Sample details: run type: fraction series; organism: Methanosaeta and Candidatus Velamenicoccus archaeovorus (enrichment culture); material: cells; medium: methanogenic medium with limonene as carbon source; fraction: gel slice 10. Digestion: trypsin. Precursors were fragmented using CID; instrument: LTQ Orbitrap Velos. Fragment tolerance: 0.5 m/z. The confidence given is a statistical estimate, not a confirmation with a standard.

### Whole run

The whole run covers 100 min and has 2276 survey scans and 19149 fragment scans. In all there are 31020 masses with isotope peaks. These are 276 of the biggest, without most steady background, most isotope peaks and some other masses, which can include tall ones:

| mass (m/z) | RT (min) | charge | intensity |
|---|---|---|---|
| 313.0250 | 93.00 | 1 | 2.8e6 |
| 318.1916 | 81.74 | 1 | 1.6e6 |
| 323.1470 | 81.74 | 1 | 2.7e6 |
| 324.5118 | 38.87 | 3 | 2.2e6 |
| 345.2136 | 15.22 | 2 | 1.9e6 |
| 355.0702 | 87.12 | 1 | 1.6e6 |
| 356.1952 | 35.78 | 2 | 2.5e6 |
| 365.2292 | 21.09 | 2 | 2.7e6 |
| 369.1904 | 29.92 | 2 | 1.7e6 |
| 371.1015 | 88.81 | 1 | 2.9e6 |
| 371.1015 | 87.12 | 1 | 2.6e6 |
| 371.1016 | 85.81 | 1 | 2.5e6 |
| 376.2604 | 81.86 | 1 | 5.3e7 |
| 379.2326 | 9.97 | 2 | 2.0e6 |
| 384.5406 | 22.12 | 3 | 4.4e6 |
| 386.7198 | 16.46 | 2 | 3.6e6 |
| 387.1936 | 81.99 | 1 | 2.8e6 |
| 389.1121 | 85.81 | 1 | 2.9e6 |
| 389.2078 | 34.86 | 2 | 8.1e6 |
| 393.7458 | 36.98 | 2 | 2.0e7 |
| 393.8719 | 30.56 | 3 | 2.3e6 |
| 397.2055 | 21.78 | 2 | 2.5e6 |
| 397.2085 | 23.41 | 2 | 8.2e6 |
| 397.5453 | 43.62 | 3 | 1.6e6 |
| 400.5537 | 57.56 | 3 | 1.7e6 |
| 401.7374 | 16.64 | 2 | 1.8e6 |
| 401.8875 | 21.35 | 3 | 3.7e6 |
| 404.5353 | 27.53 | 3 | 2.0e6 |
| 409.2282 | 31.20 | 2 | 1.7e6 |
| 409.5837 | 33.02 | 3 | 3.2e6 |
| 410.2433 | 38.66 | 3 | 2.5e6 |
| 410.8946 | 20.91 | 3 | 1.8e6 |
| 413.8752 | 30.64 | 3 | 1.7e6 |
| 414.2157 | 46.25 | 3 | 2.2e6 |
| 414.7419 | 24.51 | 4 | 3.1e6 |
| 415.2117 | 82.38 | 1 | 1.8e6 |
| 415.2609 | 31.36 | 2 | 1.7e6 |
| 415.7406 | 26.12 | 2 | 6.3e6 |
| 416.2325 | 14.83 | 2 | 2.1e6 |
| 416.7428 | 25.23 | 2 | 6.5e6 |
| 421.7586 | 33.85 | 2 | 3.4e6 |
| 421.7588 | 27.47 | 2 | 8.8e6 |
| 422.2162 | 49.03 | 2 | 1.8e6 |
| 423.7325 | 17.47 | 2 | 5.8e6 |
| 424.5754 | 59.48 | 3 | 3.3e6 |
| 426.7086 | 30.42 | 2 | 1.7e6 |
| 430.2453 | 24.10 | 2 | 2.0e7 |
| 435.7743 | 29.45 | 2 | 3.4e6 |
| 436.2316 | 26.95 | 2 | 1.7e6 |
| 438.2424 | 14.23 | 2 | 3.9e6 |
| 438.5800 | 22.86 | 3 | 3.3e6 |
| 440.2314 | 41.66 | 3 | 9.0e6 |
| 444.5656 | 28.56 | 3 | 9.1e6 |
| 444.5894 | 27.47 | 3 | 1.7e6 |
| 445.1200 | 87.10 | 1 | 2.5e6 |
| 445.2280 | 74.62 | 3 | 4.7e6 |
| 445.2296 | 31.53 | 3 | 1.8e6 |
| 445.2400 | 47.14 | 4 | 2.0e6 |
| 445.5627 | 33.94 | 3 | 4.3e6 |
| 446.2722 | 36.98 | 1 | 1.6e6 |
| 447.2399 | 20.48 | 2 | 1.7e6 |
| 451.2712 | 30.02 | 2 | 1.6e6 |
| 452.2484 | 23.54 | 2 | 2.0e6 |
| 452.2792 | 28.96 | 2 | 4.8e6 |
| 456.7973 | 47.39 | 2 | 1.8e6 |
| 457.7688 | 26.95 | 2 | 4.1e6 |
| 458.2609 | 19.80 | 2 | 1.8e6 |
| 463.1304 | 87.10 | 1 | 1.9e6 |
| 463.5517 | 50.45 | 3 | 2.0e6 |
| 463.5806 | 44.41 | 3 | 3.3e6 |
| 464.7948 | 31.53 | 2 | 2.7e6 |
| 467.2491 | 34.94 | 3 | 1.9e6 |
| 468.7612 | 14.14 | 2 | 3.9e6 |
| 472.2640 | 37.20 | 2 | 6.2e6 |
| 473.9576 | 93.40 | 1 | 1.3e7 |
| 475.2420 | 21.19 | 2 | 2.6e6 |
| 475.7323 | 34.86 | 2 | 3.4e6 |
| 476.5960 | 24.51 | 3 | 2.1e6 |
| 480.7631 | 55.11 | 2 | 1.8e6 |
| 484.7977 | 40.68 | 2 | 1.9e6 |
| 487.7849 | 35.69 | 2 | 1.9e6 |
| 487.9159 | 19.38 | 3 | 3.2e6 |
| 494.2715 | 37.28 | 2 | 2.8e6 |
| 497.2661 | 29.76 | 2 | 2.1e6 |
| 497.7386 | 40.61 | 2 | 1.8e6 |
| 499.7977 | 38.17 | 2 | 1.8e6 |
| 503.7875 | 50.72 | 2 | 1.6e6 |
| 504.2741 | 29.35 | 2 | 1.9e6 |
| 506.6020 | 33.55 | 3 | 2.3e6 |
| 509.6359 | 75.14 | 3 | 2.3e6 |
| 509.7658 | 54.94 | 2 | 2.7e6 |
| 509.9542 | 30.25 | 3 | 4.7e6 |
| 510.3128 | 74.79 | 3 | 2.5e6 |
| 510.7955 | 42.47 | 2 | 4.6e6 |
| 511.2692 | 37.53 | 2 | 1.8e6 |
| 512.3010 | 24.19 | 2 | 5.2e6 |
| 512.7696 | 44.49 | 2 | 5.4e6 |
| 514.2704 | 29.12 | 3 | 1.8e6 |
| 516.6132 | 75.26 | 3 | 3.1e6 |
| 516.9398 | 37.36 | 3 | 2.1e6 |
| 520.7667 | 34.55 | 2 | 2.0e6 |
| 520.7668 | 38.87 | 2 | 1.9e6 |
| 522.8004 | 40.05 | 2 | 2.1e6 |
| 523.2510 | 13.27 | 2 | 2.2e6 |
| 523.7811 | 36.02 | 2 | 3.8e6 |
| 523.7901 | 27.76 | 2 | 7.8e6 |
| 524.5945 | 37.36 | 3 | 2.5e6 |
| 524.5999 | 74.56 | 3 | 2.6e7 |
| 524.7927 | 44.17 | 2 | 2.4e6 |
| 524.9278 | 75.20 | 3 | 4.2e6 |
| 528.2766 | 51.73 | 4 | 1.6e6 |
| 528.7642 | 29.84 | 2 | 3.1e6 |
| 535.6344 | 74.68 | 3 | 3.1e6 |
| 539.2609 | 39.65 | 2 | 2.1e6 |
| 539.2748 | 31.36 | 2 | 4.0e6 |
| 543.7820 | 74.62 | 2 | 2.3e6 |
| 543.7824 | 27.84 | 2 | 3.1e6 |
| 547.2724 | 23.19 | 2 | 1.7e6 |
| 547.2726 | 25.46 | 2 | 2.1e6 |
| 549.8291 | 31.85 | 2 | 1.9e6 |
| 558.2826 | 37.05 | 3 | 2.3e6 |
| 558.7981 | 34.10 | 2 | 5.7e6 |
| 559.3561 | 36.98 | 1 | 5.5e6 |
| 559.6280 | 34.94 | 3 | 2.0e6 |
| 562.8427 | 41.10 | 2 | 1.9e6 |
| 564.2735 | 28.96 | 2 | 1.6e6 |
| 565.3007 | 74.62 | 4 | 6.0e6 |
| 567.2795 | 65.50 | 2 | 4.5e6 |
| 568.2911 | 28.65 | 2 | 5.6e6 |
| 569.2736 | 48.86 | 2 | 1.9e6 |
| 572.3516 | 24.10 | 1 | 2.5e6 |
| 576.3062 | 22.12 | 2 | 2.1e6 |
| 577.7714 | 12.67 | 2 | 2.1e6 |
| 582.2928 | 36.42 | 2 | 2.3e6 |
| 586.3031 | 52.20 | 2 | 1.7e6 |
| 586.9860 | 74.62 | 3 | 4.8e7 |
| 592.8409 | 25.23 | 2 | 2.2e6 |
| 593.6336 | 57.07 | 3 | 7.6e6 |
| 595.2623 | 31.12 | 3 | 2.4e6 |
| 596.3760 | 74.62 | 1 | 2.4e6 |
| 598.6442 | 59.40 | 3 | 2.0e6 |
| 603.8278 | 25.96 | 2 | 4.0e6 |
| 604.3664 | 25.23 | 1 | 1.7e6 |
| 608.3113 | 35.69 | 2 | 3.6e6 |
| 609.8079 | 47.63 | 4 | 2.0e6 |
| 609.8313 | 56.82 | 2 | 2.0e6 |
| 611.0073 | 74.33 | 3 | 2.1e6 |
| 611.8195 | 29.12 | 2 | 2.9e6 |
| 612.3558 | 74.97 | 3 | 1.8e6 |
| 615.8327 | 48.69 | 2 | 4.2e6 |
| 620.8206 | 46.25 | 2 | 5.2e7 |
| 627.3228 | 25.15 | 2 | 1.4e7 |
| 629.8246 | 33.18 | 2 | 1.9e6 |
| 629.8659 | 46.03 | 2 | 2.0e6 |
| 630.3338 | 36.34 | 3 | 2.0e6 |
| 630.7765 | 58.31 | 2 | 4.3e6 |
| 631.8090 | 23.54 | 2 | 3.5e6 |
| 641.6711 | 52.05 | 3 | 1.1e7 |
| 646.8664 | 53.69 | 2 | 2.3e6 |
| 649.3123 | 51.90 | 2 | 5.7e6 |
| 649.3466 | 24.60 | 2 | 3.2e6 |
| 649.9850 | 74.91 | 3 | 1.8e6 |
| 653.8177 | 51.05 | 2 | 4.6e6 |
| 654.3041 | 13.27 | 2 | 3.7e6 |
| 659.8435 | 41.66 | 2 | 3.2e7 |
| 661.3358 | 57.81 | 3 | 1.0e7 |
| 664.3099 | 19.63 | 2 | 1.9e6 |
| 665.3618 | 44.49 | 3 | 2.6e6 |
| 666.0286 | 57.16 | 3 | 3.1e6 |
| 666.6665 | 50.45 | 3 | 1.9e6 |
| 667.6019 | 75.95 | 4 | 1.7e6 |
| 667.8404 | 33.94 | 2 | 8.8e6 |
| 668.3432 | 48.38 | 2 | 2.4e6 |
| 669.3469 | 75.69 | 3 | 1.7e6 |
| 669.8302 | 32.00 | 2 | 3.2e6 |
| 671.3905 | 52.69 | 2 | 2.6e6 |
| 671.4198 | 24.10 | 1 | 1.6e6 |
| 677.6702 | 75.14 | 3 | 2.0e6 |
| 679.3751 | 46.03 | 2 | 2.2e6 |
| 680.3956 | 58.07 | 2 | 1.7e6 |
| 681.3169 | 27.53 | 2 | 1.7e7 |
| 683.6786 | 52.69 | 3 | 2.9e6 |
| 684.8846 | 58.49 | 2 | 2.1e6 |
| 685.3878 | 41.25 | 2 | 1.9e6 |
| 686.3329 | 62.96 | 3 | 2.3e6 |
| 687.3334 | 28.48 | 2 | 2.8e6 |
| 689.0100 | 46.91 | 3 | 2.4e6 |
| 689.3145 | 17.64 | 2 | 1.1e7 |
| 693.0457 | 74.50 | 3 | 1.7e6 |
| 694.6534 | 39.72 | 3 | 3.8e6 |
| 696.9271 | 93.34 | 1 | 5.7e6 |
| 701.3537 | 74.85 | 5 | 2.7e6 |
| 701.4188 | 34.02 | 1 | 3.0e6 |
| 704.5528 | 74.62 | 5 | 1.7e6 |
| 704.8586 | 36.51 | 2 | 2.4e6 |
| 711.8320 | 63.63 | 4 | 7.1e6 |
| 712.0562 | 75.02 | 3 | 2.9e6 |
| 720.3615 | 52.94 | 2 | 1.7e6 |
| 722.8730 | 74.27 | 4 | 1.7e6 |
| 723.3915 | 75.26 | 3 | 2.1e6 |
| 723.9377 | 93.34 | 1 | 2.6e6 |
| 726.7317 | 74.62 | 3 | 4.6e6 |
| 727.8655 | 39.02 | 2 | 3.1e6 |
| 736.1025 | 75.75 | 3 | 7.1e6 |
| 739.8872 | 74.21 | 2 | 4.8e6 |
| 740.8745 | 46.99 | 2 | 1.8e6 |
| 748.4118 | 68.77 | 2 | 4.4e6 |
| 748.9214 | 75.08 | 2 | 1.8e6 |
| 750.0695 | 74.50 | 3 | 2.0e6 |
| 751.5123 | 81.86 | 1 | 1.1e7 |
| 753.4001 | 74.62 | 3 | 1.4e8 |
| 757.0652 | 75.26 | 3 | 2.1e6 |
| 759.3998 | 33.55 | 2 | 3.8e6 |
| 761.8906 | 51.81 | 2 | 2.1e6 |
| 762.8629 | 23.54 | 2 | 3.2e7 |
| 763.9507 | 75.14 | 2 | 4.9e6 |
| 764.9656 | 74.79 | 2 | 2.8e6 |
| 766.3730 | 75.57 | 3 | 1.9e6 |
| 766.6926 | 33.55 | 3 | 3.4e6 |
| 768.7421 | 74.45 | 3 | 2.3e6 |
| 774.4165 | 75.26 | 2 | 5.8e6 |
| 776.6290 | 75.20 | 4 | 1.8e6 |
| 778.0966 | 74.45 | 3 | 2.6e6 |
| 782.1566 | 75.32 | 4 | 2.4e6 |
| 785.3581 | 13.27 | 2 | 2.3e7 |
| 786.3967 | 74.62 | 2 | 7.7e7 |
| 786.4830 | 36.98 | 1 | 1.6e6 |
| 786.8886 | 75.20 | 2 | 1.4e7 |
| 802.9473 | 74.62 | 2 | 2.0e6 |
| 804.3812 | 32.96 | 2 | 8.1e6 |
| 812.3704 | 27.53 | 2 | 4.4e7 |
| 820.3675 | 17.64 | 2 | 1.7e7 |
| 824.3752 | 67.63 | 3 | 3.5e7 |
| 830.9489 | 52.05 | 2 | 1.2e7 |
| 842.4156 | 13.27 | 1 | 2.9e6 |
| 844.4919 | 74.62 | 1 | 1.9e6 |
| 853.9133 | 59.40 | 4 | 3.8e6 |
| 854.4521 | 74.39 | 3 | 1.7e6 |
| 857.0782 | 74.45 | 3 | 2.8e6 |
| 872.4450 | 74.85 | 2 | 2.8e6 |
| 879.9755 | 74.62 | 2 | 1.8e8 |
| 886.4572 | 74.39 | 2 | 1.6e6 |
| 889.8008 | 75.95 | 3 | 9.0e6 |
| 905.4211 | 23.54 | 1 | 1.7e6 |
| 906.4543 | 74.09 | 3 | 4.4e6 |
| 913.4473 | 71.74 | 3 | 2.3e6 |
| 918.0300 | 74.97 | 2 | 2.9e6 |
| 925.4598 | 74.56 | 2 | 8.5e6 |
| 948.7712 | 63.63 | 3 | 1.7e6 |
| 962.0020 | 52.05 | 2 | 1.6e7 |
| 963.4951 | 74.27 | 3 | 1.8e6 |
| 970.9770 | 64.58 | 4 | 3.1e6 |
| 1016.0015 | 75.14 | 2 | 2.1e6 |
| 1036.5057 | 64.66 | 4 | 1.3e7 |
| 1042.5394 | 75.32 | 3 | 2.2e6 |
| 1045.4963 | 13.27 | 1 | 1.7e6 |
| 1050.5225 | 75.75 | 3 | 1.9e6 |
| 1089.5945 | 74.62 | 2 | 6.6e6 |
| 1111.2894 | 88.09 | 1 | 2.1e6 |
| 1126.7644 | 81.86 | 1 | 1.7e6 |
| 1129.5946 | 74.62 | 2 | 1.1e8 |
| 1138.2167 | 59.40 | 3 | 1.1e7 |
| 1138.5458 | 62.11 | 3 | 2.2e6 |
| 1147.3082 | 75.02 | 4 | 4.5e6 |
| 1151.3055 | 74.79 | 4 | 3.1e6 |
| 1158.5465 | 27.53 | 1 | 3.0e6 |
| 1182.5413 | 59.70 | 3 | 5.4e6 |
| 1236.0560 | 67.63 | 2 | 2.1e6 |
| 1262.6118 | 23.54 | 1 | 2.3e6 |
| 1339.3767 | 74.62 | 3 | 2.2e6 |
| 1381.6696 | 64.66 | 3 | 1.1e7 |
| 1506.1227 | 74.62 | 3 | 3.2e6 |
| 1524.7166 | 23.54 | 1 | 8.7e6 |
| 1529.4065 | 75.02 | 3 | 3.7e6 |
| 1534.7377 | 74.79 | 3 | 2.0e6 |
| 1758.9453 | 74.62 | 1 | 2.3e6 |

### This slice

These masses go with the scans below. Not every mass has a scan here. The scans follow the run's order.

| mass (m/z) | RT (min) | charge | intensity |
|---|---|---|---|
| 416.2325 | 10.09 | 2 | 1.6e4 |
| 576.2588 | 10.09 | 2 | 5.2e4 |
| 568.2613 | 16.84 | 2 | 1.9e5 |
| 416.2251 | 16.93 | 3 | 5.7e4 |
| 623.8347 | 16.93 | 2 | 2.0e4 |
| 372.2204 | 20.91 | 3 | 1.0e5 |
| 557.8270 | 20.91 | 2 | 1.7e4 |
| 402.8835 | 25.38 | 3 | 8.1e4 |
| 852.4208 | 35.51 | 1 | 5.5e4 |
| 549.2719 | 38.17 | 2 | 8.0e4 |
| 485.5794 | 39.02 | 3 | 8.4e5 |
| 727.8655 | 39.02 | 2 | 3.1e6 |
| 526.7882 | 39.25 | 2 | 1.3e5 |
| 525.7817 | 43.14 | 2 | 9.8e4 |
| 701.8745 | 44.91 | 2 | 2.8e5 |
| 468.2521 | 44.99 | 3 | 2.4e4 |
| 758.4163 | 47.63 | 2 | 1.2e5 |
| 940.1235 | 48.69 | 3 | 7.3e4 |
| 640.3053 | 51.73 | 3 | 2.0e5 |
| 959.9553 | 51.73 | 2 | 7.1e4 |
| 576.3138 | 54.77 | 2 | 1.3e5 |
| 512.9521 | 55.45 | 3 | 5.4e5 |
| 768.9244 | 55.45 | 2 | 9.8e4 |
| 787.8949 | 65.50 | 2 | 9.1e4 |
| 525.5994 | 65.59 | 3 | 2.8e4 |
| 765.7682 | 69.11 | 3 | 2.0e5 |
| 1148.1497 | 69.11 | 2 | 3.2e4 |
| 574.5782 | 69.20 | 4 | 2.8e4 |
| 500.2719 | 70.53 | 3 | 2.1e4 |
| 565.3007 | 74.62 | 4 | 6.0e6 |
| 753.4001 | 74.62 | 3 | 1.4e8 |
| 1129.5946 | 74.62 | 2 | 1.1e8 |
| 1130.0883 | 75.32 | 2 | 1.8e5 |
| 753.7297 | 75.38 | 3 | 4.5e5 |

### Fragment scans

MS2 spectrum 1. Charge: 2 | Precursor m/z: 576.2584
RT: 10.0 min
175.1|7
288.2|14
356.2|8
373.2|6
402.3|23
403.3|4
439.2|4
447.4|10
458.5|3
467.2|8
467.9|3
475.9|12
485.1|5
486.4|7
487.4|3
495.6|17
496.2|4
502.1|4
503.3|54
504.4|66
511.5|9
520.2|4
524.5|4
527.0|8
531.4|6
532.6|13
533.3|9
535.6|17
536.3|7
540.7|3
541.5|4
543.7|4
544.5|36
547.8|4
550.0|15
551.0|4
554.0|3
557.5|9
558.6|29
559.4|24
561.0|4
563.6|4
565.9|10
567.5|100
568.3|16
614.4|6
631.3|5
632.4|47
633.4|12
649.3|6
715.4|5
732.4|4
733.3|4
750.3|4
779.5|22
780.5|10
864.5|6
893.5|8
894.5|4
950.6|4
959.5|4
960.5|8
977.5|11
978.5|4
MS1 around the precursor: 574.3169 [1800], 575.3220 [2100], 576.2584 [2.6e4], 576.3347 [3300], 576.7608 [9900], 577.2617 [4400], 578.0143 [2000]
Top candidate: SGGGNM(+15.99)ETNIR (almost certain, 99%)
Fragment matches:
- y1+, 175.1
- y2+, 288.2
- b5-NH3+, 356.2
- b5+, 373.2
- y3+, 402.3
- y3+ isotope, 403.3
- y7++, 447.4
- y8++, 475.9
- y4-NH3+, 486.4
- y4-NH3+ isotope, 487.4
- y4+, 503.3
- y9++, 504.4
- b6+, 520.2
- precursor-H2O++, 567.5
- y5-H2O+, 614.4
- b7-H2O+, 631.3
- y5+, 632.4
- y5+ isotope, 633.4
- b7+, 649.3
- b8-H2O+, 732.4
- b8+, 750.3
- y6+, 779.5
- y6+ isotope, 780.5
- b9+, 864.5
- y7+, 893.5
- y7+ isotope, 894.5
- y8+, 950.6
- b10-H2O+, 959.5
- b10-NH3+, 960.5
- b10+, 977.5
- b10+ isotope, 978.5

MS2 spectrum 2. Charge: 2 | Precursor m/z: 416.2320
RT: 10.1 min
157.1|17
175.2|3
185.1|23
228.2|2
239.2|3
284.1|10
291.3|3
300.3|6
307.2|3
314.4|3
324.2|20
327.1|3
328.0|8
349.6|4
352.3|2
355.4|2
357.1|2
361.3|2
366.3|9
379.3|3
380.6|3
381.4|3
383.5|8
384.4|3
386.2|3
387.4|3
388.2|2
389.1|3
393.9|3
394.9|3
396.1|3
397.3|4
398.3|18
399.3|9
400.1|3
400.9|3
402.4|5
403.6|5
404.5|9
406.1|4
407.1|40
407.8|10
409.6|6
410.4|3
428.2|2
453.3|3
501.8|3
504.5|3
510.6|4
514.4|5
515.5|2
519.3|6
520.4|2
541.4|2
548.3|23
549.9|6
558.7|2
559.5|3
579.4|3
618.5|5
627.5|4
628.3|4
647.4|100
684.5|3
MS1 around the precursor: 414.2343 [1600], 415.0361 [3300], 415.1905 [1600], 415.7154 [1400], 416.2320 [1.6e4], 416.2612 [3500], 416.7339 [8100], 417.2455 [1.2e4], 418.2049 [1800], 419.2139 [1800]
Top candidate: AIVQESGK (highly likely, 95%)
Fragment matches:
- a2+, 157.1
- b2+, 185.1
- b3+, 284.1
- y6++, 324.2
- precursor-H2O++, 407.1
- y5+, 548.3
- b6+, 628.3
- y6+, 647.4

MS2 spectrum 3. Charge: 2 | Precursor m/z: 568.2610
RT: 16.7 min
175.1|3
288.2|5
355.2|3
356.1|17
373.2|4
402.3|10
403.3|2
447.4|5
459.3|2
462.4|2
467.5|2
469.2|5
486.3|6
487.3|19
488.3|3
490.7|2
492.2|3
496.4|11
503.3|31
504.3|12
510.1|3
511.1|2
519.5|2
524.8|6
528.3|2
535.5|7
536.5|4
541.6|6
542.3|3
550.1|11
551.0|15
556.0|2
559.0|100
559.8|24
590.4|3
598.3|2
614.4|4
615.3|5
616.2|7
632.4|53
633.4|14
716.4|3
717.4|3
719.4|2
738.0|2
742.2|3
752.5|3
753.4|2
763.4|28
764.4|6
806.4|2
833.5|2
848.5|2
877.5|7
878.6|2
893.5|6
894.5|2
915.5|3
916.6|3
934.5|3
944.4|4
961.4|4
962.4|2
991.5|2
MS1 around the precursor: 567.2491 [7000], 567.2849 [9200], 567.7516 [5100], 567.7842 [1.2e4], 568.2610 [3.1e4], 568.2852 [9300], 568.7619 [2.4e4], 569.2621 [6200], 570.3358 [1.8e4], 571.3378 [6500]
Compared with scan 1, this peptide measures about 15.99 Da lighter. Shared peaks include scan 1's b5+, y1+, y2+, y3+, y4+ and y5+. Shifted by that mass: that scan's b6+ to 504.3, b10+ to 961.4, y6+ to 763.4, y7+ to 877.5, y8+ to 934.5.
Top candidate: SGGGNMETNIR (almost certain, 99%)
Fragment matches:
- y1+, 175.1
- y2+, 288.2
- b5-H2O+, 355.2
- b5-NH3+, 356.1
- b5+, 373.2
- y3+, 402.3
- y3+ isotope, 403.3
- y9-H2O++ or b6-NH3+, 487.3
- y9++, 496.4
- y4+, 503.3
- b6+, 504.3
- y10++, 524.8
- precursor-H2O++, 559.0
- y5-H2O+, 614.4
- b7-NH3+, 616.2
- y5+, 632.4
- y6+, 763.4
- y6+ isotope, 764.4
- y7+, 877.5
- y7+ isotope, 878.6
- y8+, 934.5
- b10-NH3+, 944.4
- b10+, 961.4
- b10+ isotope, 962.4
- y9+, 991.5

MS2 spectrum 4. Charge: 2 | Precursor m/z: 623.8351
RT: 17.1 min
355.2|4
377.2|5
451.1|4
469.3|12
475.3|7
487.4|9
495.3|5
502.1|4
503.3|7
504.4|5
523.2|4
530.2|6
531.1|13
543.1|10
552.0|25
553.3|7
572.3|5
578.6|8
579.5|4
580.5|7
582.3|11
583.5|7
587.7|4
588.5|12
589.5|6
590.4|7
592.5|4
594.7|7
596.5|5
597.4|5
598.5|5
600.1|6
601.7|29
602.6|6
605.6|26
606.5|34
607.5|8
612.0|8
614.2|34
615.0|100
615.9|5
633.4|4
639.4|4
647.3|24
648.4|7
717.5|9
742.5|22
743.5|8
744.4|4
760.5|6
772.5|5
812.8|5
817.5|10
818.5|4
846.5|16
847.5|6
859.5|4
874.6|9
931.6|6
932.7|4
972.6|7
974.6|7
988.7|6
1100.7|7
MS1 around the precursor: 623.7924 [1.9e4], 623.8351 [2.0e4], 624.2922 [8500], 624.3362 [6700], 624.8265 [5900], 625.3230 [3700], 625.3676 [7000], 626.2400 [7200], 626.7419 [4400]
Top candidate: SGQKEELSLQK (almost certain, 99%)
Fragment matches:
- y4+, 475.3
- b5+, 530.2
- y9-H2O++, 543.1
- y9++, 552.0
- y5+, 588.5
- y5+ isotope, 589.5
- precursor-H2O++, 615.0
- y6+, 717.5
- b7+, 772.5
- y7+, 846.5
- y7+ isotope, 847.5
- b8+, 859.5
- b9+, 972.6
- y8+, 974.6
- b10+, 1100.7

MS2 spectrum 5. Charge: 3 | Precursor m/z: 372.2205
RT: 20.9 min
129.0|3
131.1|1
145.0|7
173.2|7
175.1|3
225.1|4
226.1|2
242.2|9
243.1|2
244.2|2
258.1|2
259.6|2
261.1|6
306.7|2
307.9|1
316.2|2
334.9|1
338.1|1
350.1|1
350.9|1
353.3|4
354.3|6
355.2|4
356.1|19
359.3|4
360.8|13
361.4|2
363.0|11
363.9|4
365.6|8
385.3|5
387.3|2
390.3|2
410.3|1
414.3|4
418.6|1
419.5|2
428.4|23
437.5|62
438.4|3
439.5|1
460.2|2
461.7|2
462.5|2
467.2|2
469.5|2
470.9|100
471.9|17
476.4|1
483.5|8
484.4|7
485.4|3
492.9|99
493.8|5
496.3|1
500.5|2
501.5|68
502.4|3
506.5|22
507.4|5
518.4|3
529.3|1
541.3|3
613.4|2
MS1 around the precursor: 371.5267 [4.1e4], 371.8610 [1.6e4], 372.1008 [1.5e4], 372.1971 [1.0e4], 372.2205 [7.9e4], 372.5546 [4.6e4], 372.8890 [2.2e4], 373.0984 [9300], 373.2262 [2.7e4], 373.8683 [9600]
Top candidate: LQELIKENK (almost certain, 99%)
Fragment matches:
- b2+, 242.2
- y4++, 259.6
- y2+, 261.1
- b6++, 363.0
- y7++, 437.5
- y8++, 501.5
- y4+, 518.4

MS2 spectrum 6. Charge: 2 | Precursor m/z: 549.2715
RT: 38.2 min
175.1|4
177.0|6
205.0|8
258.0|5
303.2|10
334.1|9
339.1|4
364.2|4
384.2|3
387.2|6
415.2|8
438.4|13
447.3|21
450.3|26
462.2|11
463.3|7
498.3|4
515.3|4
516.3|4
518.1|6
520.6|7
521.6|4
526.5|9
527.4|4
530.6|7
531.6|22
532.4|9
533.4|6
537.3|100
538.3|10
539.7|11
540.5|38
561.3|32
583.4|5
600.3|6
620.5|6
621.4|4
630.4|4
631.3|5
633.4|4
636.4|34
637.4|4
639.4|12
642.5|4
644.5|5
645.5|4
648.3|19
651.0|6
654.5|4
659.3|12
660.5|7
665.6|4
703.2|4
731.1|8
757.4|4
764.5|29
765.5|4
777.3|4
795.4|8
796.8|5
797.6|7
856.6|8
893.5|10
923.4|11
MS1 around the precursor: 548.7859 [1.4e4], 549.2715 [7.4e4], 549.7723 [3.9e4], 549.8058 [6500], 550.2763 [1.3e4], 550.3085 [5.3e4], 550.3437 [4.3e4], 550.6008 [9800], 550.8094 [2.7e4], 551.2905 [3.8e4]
Top candidate: GFEQVSFQR (almost certain, 99%)
Fragment matches:
- y1+, 175.1
- a2+, 177.0
- b2+, 205.0
- y2+, 303.2
- b3+, 334.1
- y7-H2O++, 438.4
- y7++, 447.3
- y3+, 450.3
- b4+, 462.2
- y4+, 537.3
- y4+ isotope, 538.3
- precursor-H2O++, 540.5
- b5+, 561.3
- b6-H2O+, 630.4
- b6-NH3+, 631.3
- y5+, 636.4
- y5+ isotope, 637.4
- b6+, 648.3
- y6+, 764.5
- y6+ isotope, 765.5
- b7-H2O+, 777.3
- b7+, 795.4
- y7+, 893.5
- b8+, 923.4

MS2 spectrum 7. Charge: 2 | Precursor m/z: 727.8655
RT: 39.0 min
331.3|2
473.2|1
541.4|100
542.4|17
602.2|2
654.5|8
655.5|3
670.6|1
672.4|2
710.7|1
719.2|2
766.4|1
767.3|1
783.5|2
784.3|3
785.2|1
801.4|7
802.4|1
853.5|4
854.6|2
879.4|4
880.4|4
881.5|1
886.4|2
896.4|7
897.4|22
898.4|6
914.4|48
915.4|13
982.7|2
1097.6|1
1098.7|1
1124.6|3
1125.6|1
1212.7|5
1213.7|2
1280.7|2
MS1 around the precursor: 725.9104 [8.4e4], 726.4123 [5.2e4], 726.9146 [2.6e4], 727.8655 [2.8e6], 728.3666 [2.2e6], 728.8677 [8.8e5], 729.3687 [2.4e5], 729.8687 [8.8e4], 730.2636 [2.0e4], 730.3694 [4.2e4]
Top candidate: NQDDEQAIPLGVR (almost certain, 99%)
Fragment matches:
- y3+, 331.3
- b4+, 473.2
- y5+, 541.4
- y5+ isotope, 542.4
- b5+, 602.2
- y6+, 654.5
- y6+ isotope, 655.5
- b7-NH3+, 784.3
- b7-NH3+ isotope, 785.2
- b7+, 801.4
- b7+ isotope, 802.4
- y8+, 853.5
- y8+ isotope, 854.6
- b8-H2O+, 896.4
- b8-NH3+, 897.4
- b8-NH3+ isotope, 898.4
- b8+, 914.4
- b8+ isotope, 915.4
- y9+, 982.7
- b10+, 1124.6
- b10+ isotope, 1125.6
- y11+, 1212.7
- y11+ isotope, 1213.7
- b12+, 1280.7

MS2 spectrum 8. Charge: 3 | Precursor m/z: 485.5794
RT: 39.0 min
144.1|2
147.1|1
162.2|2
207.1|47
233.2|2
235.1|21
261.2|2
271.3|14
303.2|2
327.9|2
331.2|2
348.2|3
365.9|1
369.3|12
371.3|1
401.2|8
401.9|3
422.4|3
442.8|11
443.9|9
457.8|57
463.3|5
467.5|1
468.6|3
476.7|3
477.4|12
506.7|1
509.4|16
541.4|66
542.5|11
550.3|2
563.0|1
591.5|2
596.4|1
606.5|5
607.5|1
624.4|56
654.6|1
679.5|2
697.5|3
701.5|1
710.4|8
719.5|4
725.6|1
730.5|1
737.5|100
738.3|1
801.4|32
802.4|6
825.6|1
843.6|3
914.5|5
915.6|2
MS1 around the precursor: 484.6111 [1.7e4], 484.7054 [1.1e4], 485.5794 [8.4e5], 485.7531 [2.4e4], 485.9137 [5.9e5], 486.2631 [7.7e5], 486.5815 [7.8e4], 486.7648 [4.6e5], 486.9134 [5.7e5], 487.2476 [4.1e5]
The same neutral mass as scan 7, at another charge and at about the same time. Shared peaks include scan 7's b7+, b8+, y3+ and y5+.
Top candidate: NQDDEQAIPLGVR (almost certain, 99%)
Fragment matches:
- y5++, 271.3
- y3+, 331.2
- b7++, 401.2
- b8++, 457.8
- y5+, 541.4
- y5+ isotope, 542.5
- b11++, 591.5
- b7+, 801.4
- b7+ isotope, 802.4
- b8+, 914.5
- b8+ isotope, 915.6

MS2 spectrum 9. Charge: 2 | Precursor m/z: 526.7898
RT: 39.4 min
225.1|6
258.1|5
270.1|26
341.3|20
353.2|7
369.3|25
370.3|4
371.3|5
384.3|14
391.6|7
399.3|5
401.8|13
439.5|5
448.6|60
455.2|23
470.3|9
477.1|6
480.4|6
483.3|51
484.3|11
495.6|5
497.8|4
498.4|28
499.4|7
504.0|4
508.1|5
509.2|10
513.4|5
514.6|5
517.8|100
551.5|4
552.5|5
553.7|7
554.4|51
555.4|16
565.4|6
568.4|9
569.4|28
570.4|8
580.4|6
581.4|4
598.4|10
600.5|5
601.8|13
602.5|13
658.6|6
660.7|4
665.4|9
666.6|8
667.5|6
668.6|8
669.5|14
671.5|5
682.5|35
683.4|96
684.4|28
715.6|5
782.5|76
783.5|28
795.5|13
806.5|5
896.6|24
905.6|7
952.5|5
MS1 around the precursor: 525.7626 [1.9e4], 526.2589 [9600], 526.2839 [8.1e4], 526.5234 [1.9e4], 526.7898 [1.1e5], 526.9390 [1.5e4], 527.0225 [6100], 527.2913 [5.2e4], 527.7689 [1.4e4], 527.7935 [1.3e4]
Top candidate: GVTINIAHVE (almost certain, 99%)
Fragment matches:
- b3+, 258.1
- b4-H2O+, 353.2
- b4+, 371.3
- y3+, 384.3
- y8++, 448.6
- y4+, 455.2
- y9++, 498.4
- precursor-H2O++, 517.8
- y5+, 568.4
- b6-H2O+, 580.4
- b6+, 598.4
- y6-NH3+, 665.4
- b7+, 669.5
- y6+, 682.5
- y7+, 795.5
- b8+, 806.5
- y8+, 896.6
- b9+, 905.6

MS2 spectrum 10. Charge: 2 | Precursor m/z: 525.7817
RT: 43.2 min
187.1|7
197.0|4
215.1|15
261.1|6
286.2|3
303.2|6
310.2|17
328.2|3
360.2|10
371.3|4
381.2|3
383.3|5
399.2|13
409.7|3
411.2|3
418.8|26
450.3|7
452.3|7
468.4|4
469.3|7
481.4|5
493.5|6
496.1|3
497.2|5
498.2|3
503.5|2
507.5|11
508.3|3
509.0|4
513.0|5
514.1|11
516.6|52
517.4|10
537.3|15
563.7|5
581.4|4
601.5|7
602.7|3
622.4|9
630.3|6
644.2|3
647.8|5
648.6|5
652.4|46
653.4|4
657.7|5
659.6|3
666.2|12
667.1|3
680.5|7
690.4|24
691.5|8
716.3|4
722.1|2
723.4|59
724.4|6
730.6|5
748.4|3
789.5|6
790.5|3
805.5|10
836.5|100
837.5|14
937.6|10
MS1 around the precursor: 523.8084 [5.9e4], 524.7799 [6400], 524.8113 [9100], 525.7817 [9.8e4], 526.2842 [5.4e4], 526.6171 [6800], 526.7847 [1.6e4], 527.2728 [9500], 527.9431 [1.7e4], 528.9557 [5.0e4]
Top candidate: ITIADSFGAR (almost certain, 99%)
Fragment matches:
- b2+, 215.1
- y3-NH3+, 286.2
- y3+, 303.2
- b3-H2O+, 310.2
- a4+, 371.3
- b4-H2O+, 381.2
- b4+, 399.2
- y8++, 418.8
- y4+, 450.3
- y9++, 469.3
- precursor-H2O++, 516.6
- y5+, 537.3
- y6+, 652.4
- y6+ isotope, 653.4
- y7+, 723.4
- y7+ isotope, 724.4
- b7+, 748.4
- b8+, 805.5
- y8+, 836.5
- y8+ isotope, 837.5
- y9+, 937.6

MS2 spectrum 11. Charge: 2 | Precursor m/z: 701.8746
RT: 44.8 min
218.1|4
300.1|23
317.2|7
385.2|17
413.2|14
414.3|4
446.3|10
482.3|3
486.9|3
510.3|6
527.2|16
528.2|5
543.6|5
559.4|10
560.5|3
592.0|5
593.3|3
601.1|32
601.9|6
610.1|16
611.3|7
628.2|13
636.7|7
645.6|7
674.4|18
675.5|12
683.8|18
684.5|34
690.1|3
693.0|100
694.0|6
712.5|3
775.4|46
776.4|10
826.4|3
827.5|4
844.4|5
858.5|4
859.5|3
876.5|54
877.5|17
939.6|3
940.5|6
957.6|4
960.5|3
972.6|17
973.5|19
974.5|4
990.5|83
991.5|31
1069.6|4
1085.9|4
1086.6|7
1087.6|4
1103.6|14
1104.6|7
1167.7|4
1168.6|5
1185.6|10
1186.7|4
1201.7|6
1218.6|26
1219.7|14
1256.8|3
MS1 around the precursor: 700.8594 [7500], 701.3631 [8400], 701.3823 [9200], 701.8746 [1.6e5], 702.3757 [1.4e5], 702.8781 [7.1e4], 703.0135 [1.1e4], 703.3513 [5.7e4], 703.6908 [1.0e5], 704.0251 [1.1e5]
Top candidate: LADLNTTDLEVAK (almost certain, 99%)
Fragment matches:
- y2+, 218.1
- b3+, 300.1
- y3+, 317.2
- a4+, 385.2
- b4+, 413.2
- b4+ isotope, 414.3
- y4+, 446.3
- b5-NH3+, 510.3
- b5+, 527.2
- b5+ isotope, 528.2
- y5+, 559.4
- y5+ isotope, 560.5
- y11++, 610.1
- b6+, 628.2
- y6+, 674.4
- precursor-H2O++, 693.0
- b7-NH3+, 712.5
- y7+, 775.4
- y7+ isotope, 776.4
- b8-H2O+, 826.4
- b8-NH3+, 827.5
- b8+, 844.4
- y8-H2O+, 858.5
- y8+, 876.5
- y8+ isotope, 877.5
- b9-H2O+, 939.6
- b9-NH3+, 940.5
- b9+, 957.6
- y9-H2O+, 972.6
- y9-NH3+, 973.5
- y9-NH3+ isotope, 974.5
- y9+, 990.5
- y9+ isotope, 991.5
- b10-NH3+, 1069.6
- y10+, 1103.6
- y10+ isotope, 1104.6
- b11-H2O+, 1167.7
- b11-NH3+, 1168.6
- b11+, 1185.6
- b11+ isotope, 1186.7
- y11+, 1218.6
- y11+ isotope, 1219.7

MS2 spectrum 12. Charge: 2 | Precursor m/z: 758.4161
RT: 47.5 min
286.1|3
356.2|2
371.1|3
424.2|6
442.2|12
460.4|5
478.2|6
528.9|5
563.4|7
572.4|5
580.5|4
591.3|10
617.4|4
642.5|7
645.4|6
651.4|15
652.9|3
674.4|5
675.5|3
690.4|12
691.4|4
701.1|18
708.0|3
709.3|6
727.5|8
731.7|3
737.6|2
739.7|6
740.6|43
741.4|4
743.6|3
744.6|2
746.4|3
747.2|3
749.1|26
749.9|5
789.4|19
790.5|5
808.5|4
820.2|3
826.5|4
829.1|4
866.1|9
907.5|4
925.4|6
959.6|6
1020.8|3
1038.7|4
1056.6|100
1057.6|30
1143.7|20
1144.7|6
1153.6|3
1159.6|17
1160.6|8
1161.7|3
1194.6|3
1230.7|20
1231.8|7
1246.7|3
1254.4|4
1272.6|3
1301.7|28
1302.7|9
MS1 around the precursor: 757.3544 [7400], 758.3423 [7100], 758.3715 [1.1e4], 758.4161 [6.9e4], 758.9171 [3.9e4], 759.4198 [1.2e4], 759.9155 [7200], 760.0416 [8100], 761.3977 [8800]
Top candidate: TLASSPGIVVLDDTK (almost certain, 99%)
Fragment matches:
- b3+, 286.1
- b5-H2O+, 442.2
- b5+, 460.4
- y4+, 478.2
- y10++, 528.9
- y11++, 572.4
- y5+, 591.3
- y13++, 651.4
- y6+, 690.4
- y6+ isotope, 691.4
- y14++, 708.0
- b8-H2O+, 709.3
- b8+, 727.5
- y7+, 789.4
- y7+ isotope, 790.5
- b9-H2O+, 808.5
- b9+, 826.5
- b10-H2O+, 907.5
- y9+, 959.6
- y10+, 1056.6
- y10+ isotope, 1057.6
- y11+, 1143.7
- y11+ isotope, 1144.7
- b12+, 1153.6
- y12+, 1230.7
- y12+ isotope, 1231.8
- y13+, 1301.7
- y13+ isotope, 1302.7

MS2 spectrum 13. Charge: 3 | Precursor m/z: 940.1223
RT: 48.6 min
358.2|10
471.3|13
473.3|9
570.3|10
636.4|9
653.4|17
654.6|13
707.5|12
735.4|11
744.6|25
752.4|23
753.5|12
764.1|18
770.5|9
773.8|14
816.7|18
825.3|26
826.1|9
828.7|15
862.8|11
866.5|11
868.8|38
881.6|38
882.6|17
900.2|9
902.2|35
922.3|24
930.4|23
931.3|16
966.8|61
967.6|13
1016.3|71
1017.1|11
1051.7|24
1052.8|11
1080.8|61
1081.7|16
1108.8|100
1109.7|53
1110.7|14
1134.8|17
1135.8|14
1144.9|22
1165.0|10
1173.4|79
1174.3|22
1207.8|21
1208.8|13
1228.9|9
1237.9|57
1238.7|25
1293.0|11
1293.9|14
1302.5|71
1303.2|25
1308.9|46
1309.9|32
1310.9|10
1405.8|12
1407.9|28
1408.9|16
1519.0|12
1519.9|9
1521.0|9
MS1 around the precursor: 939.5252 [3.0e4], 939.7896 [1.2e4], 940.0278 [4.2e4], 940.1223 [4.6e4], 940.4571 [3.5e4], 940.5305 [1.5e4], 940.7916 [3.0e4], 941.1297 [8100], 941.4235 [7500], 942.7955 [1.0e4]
Top candidate: TLEEGQEVEFEIEQGPKGEQATNVR with an M+1 precursor (highly likely, 85%) / TLEEGQEVEFEIEQGPKGEQATN(+0.98)VR (less likely, 10%)
The 1 Da shift has two readings: isotope or deamidation.
Fragment matches (first sequence):
- y4-H2O+, 471.3
- b4+, 473.3
- y13++, 707.5
- y14++, 764.1
- y15++, 828.7
- y23+++, 868.8
- y16++, 902.2
- y17++, 966.8
- y18++, 1016.3
- y19++, 1080.8
- y20++, 1144.9
- b21++, 1165.0
- y21++, 1173.4
- y22++, 1237.9
- y23++, 1302.5

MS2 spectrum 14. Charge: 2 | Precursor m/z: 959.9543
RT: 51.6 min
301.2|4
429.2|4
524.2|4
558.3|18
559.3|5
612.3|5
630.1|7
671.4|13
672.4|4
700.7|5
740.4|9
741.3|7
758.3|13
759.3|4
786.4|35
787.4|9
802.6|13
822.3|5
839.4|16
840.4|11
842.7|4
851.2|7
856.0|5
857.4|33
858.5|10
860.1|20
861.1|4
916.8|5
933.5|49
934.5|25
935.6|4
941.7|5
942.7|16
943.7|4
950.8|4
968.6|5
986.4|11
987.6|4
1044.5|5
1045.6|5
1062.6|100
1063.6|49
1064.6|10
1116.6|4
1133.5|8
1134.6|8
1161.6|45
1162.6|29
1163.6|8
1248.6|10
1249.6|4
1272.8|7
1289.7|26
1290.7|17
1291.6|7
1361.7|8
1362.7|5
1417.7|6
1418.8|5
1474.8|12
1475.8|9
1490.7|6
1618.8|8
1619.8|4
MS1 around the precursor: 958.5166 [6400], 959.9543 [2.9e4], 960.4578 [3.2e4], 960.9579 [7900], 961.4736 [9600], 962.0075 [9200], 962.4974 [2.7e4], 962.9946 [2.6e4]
Top candidate: SLDEGQQVEFDIEQGPK (almost certain, 99%)
Fragment matches:
- y3+, 301.2
- y4+, 429.2
- y5+, 558.3
- y5+ isotope, 559.3
- b6-H2O+, 612.3
- y6+, 671.4
- y6+ isotope, 672.4
- b7-H2O+, 740.4
- b7+, 758.3
- b7+ isotope, 759.3
- y7+, 786.4
- y7+ isotope, 787.4
- y14++, 802.6
- b8-H2O+, 839.4
- b8+, 857.4
- b8+ isotope, 858.5
- y15++, 860.1
- y8+, 933.5
- y8+ isotope, 934.5
- b9-H2O+, 968.6
- b9+, 986.4
- b9+ isotope, 987.6
- y9-H2O+, 1044.5
- y9-NH3+, 1045.6
- y9+, 1062.6
- y9+ isotope, 1063.6
- b10-NH3+, 1116.6
- b10+, 1133.5
- y10+, 1161.6
- y10+ isotope, 1162.6
- b11+, 1248.6
- b11+ isotope, 1249.6
- y11+, 1289.7
- y11+ isotope, 1290.7
- b12+, 1361.7
- b12+ isotope, 1362.7
- y12+, 1417.7
- y12+ isotope, 1418.8
- y13+, 1474.8
- y13+ isotope, 1475.8
- b13+, 1490.7
- b14+, 1618.8
- b14+ isotope, 1619.8

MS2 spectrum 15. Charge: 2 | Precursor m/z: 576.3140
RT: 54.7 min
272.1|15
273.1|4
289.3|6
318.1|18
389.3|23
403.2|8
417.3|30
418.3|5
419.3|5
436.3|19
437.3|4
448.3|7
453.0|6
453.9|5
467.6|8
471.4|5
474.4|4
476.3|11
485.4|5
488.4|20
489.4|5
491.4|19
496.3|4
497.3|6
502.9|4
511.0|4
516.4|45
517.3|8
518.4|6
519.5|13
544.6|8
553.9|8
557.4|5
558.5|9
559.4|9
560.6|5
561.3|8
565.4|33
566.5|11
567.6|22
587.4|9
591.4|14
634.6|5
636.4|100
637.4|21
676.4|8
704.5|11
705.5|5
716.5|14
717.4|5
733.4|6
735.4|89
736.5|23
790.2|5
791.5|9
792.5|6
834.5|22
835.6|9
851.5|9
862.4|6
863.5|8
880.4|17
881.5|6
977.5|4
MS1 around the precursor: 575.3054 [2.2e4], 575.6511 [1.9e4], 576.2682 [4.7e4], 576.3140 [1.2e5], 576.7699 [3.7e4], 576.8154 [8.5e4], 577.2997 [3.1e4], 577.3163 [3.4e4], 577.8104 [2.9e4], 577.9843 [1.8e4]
Top candidate: LGFVVAEFNR (almost certain, 99%)
Fragment matches:
- y2+, 289.3
- b3+, 318.1
- a4+, 389.3
- b4+, 417.3
- y3+, 436.3
- y3+ isotope, 437.3
- a5+, 488.4
- y8++, 491.4
- b5+, 516.4
- b5+ isotope, 517.3
- a6+, 559.4
- y4+, 565.4
- y4+ isotope, 566.5
- precursor-H2O++, 567.6
- b6+, 587.4
- y5+, 636.4
- y5+ isotope, 637.4
- b7+, 716.5
- y6+, 735.4
- y6+ isotope, 736.5
- y7+, 834.5
- y7+ isotope, 835.6
- b8+, 863.5
- b9+, 977.5

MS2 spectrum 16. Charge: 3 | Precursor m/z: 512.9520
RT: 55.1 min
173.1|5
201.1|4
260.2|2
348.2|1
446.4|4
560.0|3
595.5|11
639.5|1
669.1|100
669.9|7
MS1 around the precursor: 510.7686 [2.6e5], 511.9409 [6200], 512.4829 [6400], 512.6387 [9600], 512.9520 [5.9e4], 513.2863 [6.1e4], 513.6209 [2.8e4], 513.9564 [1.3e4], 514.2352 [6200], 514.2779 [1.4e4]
Top candidate: SLFAVVERYPDLK (highly likely, 90%)
Fragment matches:
- a2+, 173.1
- b2+, 201.1
- y2+, 260.2
- b3+, 348.2
- y11+++, 446.4
- y9++, 560.0
- y10++, 595.5
- y11++, 669.1

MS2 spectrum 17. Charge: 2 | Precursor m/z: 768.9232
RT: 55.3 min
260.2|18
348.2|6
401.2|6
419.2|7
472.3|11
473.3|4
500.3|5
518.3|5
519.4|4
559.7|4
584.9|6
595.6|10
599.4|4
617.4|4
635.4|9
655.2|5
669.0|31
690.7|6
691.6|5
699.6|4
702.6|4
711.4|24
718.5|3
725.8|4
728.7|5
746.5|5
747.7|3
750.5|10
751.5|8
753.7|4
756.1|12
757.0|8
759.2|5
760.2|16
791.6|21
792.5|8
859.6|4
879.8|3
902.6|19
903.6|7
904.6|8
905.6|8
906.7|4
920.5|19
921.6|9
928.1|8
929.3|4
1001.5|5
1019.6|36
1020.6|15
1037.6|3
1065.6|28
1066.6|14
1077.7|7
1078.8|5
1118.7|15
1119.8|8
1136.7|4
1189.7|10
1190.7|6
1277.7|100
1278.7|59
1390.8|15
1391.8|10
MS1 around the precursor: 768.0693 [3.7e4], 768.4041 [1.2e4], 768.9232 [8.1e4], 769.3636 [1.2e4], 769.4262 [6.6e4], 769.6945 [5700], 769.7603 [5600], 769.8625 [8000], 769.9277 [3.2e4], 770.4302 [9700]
Same neutral mass as scan 16, in a different charge state and at about the same time. Recurring here: that scan's b3+, y2+, y10++ and y11++.
Top candidate: SLFAVVERYPDLK (almost certain, 99%)
Fragment matches:
- y2+, 260.2
- b3+, 348.2
- b4-H2O+, 401.2
- b4+, 419.2
- y4+, 472.3
- y4+ isotope, 473.3
- b5-H2O+, 500.3
- b5+, 518.3
- y10++, 595.6
- b6-H2O+, 599.4
- b6+, 617.4
- y5+, 635.4
- y11++, 669.0
- a7+, 718.5
- b7+, 746.5
- precursor-H2O++, 760.2
- y6+, 791.6
- y6+ isotope, 792.5
- b8+, 902.6
- y7+, 920.5
- y7+ isotope, 921.6
- y8-H2O+, 1001.5
- y8+, 1019.6
- y8+ isotope, 1020.6
- a9+, 1037.6
- b9+, 1065.6
- b9+ isotope, 1066.6
- y9+, 1118.7
- y9+ isotope, 1119.8
- y10+, 1189.7
- y10+ isotope, 1190.7
- b11+, 1277.7
- b11+ isotope, 1278.7
- b12+, 1390.8
- b12+ isotope, 1391.8

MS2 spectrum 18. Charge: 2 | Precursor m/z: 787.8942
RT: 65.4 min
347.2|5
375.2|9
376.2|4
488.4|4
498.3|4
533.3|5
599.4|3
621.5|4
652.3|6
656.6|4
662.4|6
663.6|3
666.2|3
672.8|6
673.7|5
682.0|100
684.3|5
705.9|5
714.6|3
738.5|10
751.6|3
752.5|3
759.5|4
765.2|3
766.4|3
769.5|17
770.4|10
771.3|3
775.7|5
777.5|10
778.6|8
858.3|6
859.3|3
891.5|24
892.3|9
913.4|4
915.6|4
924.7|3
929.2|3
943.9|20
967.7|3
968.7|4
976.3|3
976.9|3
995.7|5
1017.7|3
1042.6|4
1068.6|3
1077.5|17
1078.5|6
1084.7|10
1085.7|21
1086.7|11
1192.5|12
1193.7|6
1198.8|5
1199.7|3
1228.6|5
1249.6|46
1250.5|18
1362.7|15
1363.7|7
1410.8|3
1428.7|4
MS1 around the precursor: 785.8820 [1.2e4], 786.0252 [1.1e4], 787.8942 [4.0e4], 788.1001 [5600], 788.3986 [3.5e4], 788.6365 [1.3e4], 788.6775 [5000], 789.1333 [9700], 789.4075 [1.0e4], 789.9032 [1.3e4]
Top candidate: VLIGDWNDEWTVK (almost certain, 99%)
Fragment matches:
- y3+, 347.2
- b5+, 498.3
- y4+, 533.3
- y5+, 662.4
- y11++, 682.0
- b6+, 684.3
- y12++, 738.5
- y6-H2O+, 759.5
- y6+, 777.5
- y7+, 891.5
- b8+, 913.4
- b9+, 1042.6
- y8+, 1077.5
- y8+ isotope, 1078.5
- y9+, 1192.5
- y9+ isotope, 1193.7
- b10+, 1228.6
- y10+, 1249.6
- y10+ isotope, 1250.5
- y11+, 1362.7
- y11+ isotope, 1363.7
- b12-H2O+, 1410.8
- b12+, 1428.7

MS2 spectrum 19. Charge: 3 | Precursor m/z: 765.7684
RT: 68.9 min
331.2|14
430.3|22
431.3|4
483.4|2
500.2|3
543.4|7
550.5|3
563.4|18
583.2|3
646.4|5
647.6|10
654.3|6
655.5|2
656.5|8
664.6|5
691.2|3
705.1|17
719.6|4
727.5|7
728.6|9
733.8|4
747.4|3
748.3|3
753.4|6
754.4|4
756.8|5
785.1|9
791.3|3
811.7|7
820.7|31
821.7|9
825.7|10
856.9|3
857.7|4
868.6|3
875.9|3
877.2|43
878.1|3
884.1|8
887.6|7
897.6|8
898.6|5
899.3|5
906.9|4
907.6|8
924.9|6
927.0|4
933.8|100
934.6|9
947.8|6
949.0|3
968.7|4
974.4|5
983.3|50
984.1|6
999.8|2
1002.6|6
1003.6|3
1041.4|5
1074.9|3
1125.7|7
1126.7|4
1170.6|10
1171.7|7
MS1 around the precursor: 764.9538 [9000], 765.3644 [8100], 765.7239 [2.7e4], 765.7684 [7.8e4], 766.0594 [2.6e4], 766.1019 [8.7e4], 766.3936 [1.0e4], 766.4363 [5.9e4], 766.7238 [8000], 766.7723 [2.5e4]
Top candidate: TIALTGGTGGGLAQEAGLALIVPSK (almost certain, 99%)
Fragment matches:
- y3+, 331.2
- y4+, 430.3
- y4+ isotope, 431.3
- y5+, 543.4
- y6+, 656.5
- y7+, 727.5
- b17++, 728.6
- b18++, 785.1
- b19++, 820.7
- b20++, 877.2
- y9+, 897.6
- b21++, 933.8
- y10+, 968.7
- b22++, 983.3

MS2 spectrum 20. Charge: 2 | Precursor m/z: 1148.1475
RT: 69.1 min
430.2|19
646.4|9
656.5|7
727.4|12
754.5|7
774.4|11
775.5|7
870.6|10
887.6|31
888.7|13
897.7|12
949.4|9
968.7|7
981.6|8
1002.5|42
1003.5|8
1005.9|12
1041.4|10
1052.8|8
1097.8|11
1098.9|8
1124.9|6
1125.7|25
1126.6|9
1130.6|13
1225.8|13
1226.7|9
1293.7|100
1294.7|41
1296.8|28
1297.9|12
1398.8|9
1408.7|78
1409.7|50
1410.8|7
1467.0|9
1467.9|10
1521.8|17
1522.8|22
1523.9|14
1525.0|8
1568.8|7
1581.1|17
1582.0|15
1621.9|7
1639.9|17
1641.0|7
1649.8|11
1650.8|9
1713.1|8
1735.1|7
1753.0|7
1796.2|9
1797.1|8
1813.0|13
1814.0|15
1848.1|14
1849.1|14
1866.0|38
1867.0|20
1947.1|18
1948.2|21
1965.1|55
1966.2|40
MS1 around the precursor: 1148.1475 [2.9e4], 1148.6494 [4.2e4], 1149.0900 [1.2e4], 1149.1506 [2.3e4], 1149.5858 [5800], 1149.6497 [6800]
The same neutral mass as scan 19, in a different charge state and at about the same time. Recurring here: that scan's y4+, y6+, y7+, y9+ and y10+.
Top candidate: TIALTGGTGGGLAQEAGLALIVPSK (almost certain, 99%)
Fragment matches:
- y4+, 430.2
- y6+, 656.5
- y7+, 727.4
- b9-H2O+, 754.5
- y9+, 897.7
- y21++, 949.4
- y10+, 968.7
- b12-H2O+, 981.6
- y22++, 1005.9
- y23++, 1041.4
- b13-H2O+, 1052.8
- y11+, 1097.8
- y11+ isotope, 1098.9
- y12+, 1225.8
- y12+ isotope, 1226.7
- y13+, 1296.8
- y13+ isotope, 1297.9
- b16+, 1398.8
- y15+, 1467.0
- y15+ isotope, 1467.9
- y16+, 1523.9
- y16+ isotope, 1525.0
- b18+, 1568.8
- y17+, 1581.1
- y17+ isotope, 1582.0
- b19-H2O+, 1621.9
- b19+, 1639.9
- b19+ isotope, 1641.0
- b20-H2O+, 1735.1
- b20+, 1753.0
- y20+, 1796.2
- y20+ isotope, 1797.1
- b21-H2O+, 1848.1
- b21-H2O+ isotope, 1849.1
- b21+, 1866.0
- b21+ isotope, 1867.0
- b22-H2O+, 1947.1
- b22-H2O+ isotope, 1948.2
- b22+, 1965.1
- b22+ isotope, 1966.2

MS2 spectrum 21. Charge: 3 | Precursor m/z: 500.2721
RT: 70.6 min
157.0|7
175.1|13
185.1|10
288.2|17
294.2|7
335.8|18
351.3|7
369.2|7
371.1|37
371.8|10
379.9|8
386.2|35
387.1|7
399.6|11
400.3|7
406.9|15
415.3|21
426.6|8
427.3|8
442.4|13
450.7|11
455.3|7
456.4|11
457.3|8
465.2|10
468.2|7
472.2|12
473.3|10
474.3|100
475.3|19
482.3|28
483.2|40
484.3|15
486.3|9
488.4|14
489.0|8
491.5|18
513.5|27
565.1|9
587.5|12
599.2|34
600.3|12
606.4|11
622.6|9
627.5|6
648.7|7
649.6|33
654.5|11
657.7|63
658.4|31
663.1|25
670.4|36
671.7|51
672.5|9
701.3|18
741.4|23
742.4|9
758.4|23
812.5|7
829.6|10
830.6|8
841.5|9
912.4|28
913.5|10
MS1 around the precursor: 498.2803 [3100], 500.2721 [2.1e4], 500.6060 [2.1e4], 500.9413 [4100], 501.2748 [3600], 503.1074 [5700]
Top candidate: ALADDIAAGNIWLR (almost certain, 99%)
Fragment matches:
- y1+, 175.1
- b2+, 185.1
- y2+, 288.2
- y4++, 294.2
- b7++, 335.8
- y5++, 351.3
- b4+ or b8++, 371.1
- y6++, 379.9
- b9++, 399.6
- y7++, 415.3
- y8++, 450.7
- b5-H2O+, 468.2
- y3+, 474.3
- y3+ isotope, 475.3
- b5+, 486.3
- b11++, 513.5
- y10++, 565.1
- y4+, 587.5
- b6+, 599.2
- b6+ isotope, 600.3
- b12++, 606.4
- y11++, 622.6
- y12++, 657.7
- b13++, 663.1
- b7+, 670.4
- y5+, 701.3
- b8+ or y6-NH3+, 741.4
- y6+, 758.4
- y7+, 829.6
- b10+, 912.4
- b10+ isotope, 913.5

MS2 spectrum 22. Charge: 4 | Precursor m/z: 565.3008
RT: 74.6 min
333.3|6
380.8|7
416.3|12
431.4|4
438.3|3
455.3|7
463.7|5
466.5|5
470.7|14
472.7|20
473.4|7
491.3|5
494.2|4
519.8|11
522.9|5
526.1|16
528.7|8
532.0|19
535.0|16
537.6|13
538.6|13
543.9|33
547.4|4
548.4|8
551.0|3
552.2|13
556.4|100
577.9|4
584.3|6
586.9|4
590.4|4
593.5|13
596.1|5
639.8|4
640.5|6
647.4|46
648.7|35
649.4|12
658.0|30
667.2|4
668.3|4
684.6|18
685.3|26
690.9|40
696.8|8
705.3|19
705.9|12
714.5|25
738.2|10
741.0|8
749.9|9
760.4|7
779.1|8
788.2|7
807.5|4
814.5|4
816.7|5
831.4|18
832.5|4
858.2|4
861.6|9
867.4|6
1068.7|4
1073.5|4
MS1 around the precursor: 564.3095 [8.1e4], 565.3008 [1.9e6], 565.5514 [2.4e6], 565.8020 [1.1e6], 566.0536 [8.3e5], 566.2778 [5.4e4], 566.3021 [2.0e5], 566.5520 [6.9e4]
Top candidate: GIANVATGFLEVPQTIGQEWK (almost certain, 99%)
Fragment matches:
- y2+, 333.3
- b5-NH3+, 438.3
- b5+, 455.3
- b10++, 472.7
- b11++, 537.6
- y9++, 543.9
- b12++, 586.9
- y4+, 590.4
- y10++, 593.5
- y5+, 647.4
- y11++, 658.0
- b8+, 684.6
- y12++, 714.5
- b15-H2O++, 741.0
- b15++, 749.9
- y6+, 760.4
- y13++, 788.2
- b9-NH3+, 814.5
- b9+, 831.4
- b9+ isotope, 832.5
- y7+, 861.6
- b11+, 1073.5

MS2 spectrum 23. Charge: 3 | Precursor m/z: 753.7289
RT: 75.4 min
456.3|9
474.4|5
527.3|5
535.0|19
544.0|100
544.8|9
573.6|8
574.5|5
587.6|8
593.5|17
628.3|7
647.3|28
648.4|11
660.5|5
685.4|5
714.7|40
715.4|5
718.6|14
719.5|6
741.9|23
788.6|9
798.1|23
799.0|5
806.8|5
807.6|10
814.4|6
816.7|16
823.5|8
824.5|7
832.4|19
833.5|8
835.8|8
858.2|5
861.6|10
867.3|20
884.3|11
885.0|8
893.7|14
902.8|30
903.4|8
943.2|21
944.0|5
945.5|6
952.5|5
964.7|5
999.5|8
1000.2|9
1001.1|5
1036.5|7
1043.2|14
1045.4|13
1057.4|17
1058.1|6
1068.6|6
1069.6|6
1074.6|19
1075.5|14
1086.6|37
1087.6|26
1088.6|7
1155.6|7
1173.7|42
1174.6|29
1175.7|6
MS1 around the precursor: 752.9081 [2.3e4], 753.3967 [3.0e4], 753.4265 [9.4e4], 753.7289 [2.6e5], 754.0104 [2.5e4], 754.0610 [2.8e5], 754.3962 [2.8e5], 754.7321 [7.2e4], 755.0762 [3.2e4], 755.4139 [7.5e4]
Against scan 22, this peptide measures about 0.99 Da heavier. Recurring here: scan 22's y5+, y7+, y9++, y10++ and y12++.
Top candidate: GIAN(+0.98)VATGFLEVPQTIGQEWK (highly likely, 90%)
Fragment matches:
- b5+, 456.3
- b6+, 527.3
- y9++, 544.0
- b12++, 587.6
- y10++, 593.5
- b7+, 628.3
- y5+, 647.3
- y5+ isotope, 648.4
- b8+, 685.4
- y12++, 714.7
- b16-H2O++, 798.1
- b9-H2O+, 814.4
- y14++, 816.7
- b9+, 832.4
- b9+ isotope, 833.5
- b17++, 835.8
- y7+, 861.6
- y15++, 867.3
- y16++, 902.8
- y17-H2O++, 943.2
- b10+, 945.5
- y19++, 1045.4
- b20++, 1057.4
- y9-H2O+, 1068.6
- b11+, 1074.6
- b11+ isotope, 1075.5
- y9+, 1086.6
- y9+ isotope, 1087.6
- b12-H2O+, 1155.6
- b12+, 1173.7
- b12+ isotope, 1174.6

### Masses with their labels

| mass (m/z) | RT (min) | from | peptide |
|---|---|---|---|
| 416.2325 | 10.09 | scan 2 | AIVQESGK |
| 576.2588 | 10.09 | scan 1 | SGGGNM(+15.99)ETNIR |
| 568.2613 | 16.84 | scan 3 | SGGGNMETNIR |
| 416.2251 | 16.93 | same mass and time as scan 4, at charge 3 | SGQKEELSLQK |
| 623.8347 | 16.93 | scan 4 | SGQKEELSLQK |
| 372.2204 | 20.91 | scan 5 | LQELIKENK |
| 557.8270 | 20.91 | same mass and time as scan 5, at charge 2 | LQELIKENK |
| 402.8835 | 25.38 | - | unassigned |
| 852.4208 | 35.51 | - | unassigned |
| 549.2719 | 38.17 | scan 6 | GFEQVSFQR |
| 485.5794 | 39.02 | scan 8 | NQDDEQAIPLGVR |
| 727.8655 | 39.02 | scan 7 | NQDDEQAIPLGVR |
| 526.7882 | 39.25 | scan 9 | GVTINIAHVE |
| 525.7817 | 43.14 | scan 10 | ITIADSFGAR |
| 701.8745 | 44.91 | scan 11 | LADLNTTDLEVAK |
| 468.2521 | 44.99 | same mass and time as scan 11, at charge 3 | LADLNTTDLEVAK |
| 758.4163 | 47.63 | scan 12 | TLASSPGIVVLDDTK |
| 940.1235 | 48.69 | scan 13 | TLEEGQEVEFEIEQGPKGEQATNVR with an M+1 precursor |
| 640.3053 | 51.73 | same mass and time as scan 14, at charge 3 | SLDEGQQVEFDIEQGPK |
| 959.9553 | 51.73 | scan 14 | SLDEGQQVEFDIEQGPK |
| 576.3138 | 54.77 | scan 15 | LGFVVAEFNR |
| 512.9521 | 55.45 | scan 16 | SLFAVVERYPDLK |
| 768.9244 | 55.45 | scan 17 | SLFAVVERYPDLK |
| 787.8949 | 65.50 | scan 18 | VLIGDWNDEWTVK |
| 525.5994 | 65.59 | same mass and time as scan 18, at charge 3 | VLIGDWNDEWTVK |
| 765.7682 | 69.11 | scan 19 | TIALTGGTGGGLAQEAGLALIVPSK |
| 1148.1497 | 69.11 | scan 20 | TIALTGGTGGGLAQEAGLALIVPSK |
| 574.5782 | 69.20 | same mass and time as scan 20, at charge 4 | TIALTGGTGGGLAQEAGLALIVPSK |
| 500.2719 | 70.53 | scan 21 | ALADDIAAGNIWLR |
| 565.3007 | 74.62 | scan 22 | GIANVATGFLEVPQTIGQEWK |
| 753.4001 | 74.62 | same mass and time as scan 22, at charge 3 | GIANVATGFLEVPQTIGQEWK |
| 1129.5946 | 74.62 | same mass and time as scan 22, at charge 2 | GIANVATGFLEVPQTIGQEWK |
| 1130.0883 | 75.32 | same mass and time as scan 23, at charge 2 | GIAN(+0.98)VATGFLEVPQTIGQEWK |
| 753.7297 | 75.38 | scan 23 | GIAN(+0.98)VATGFLEVPQTIGQEWK |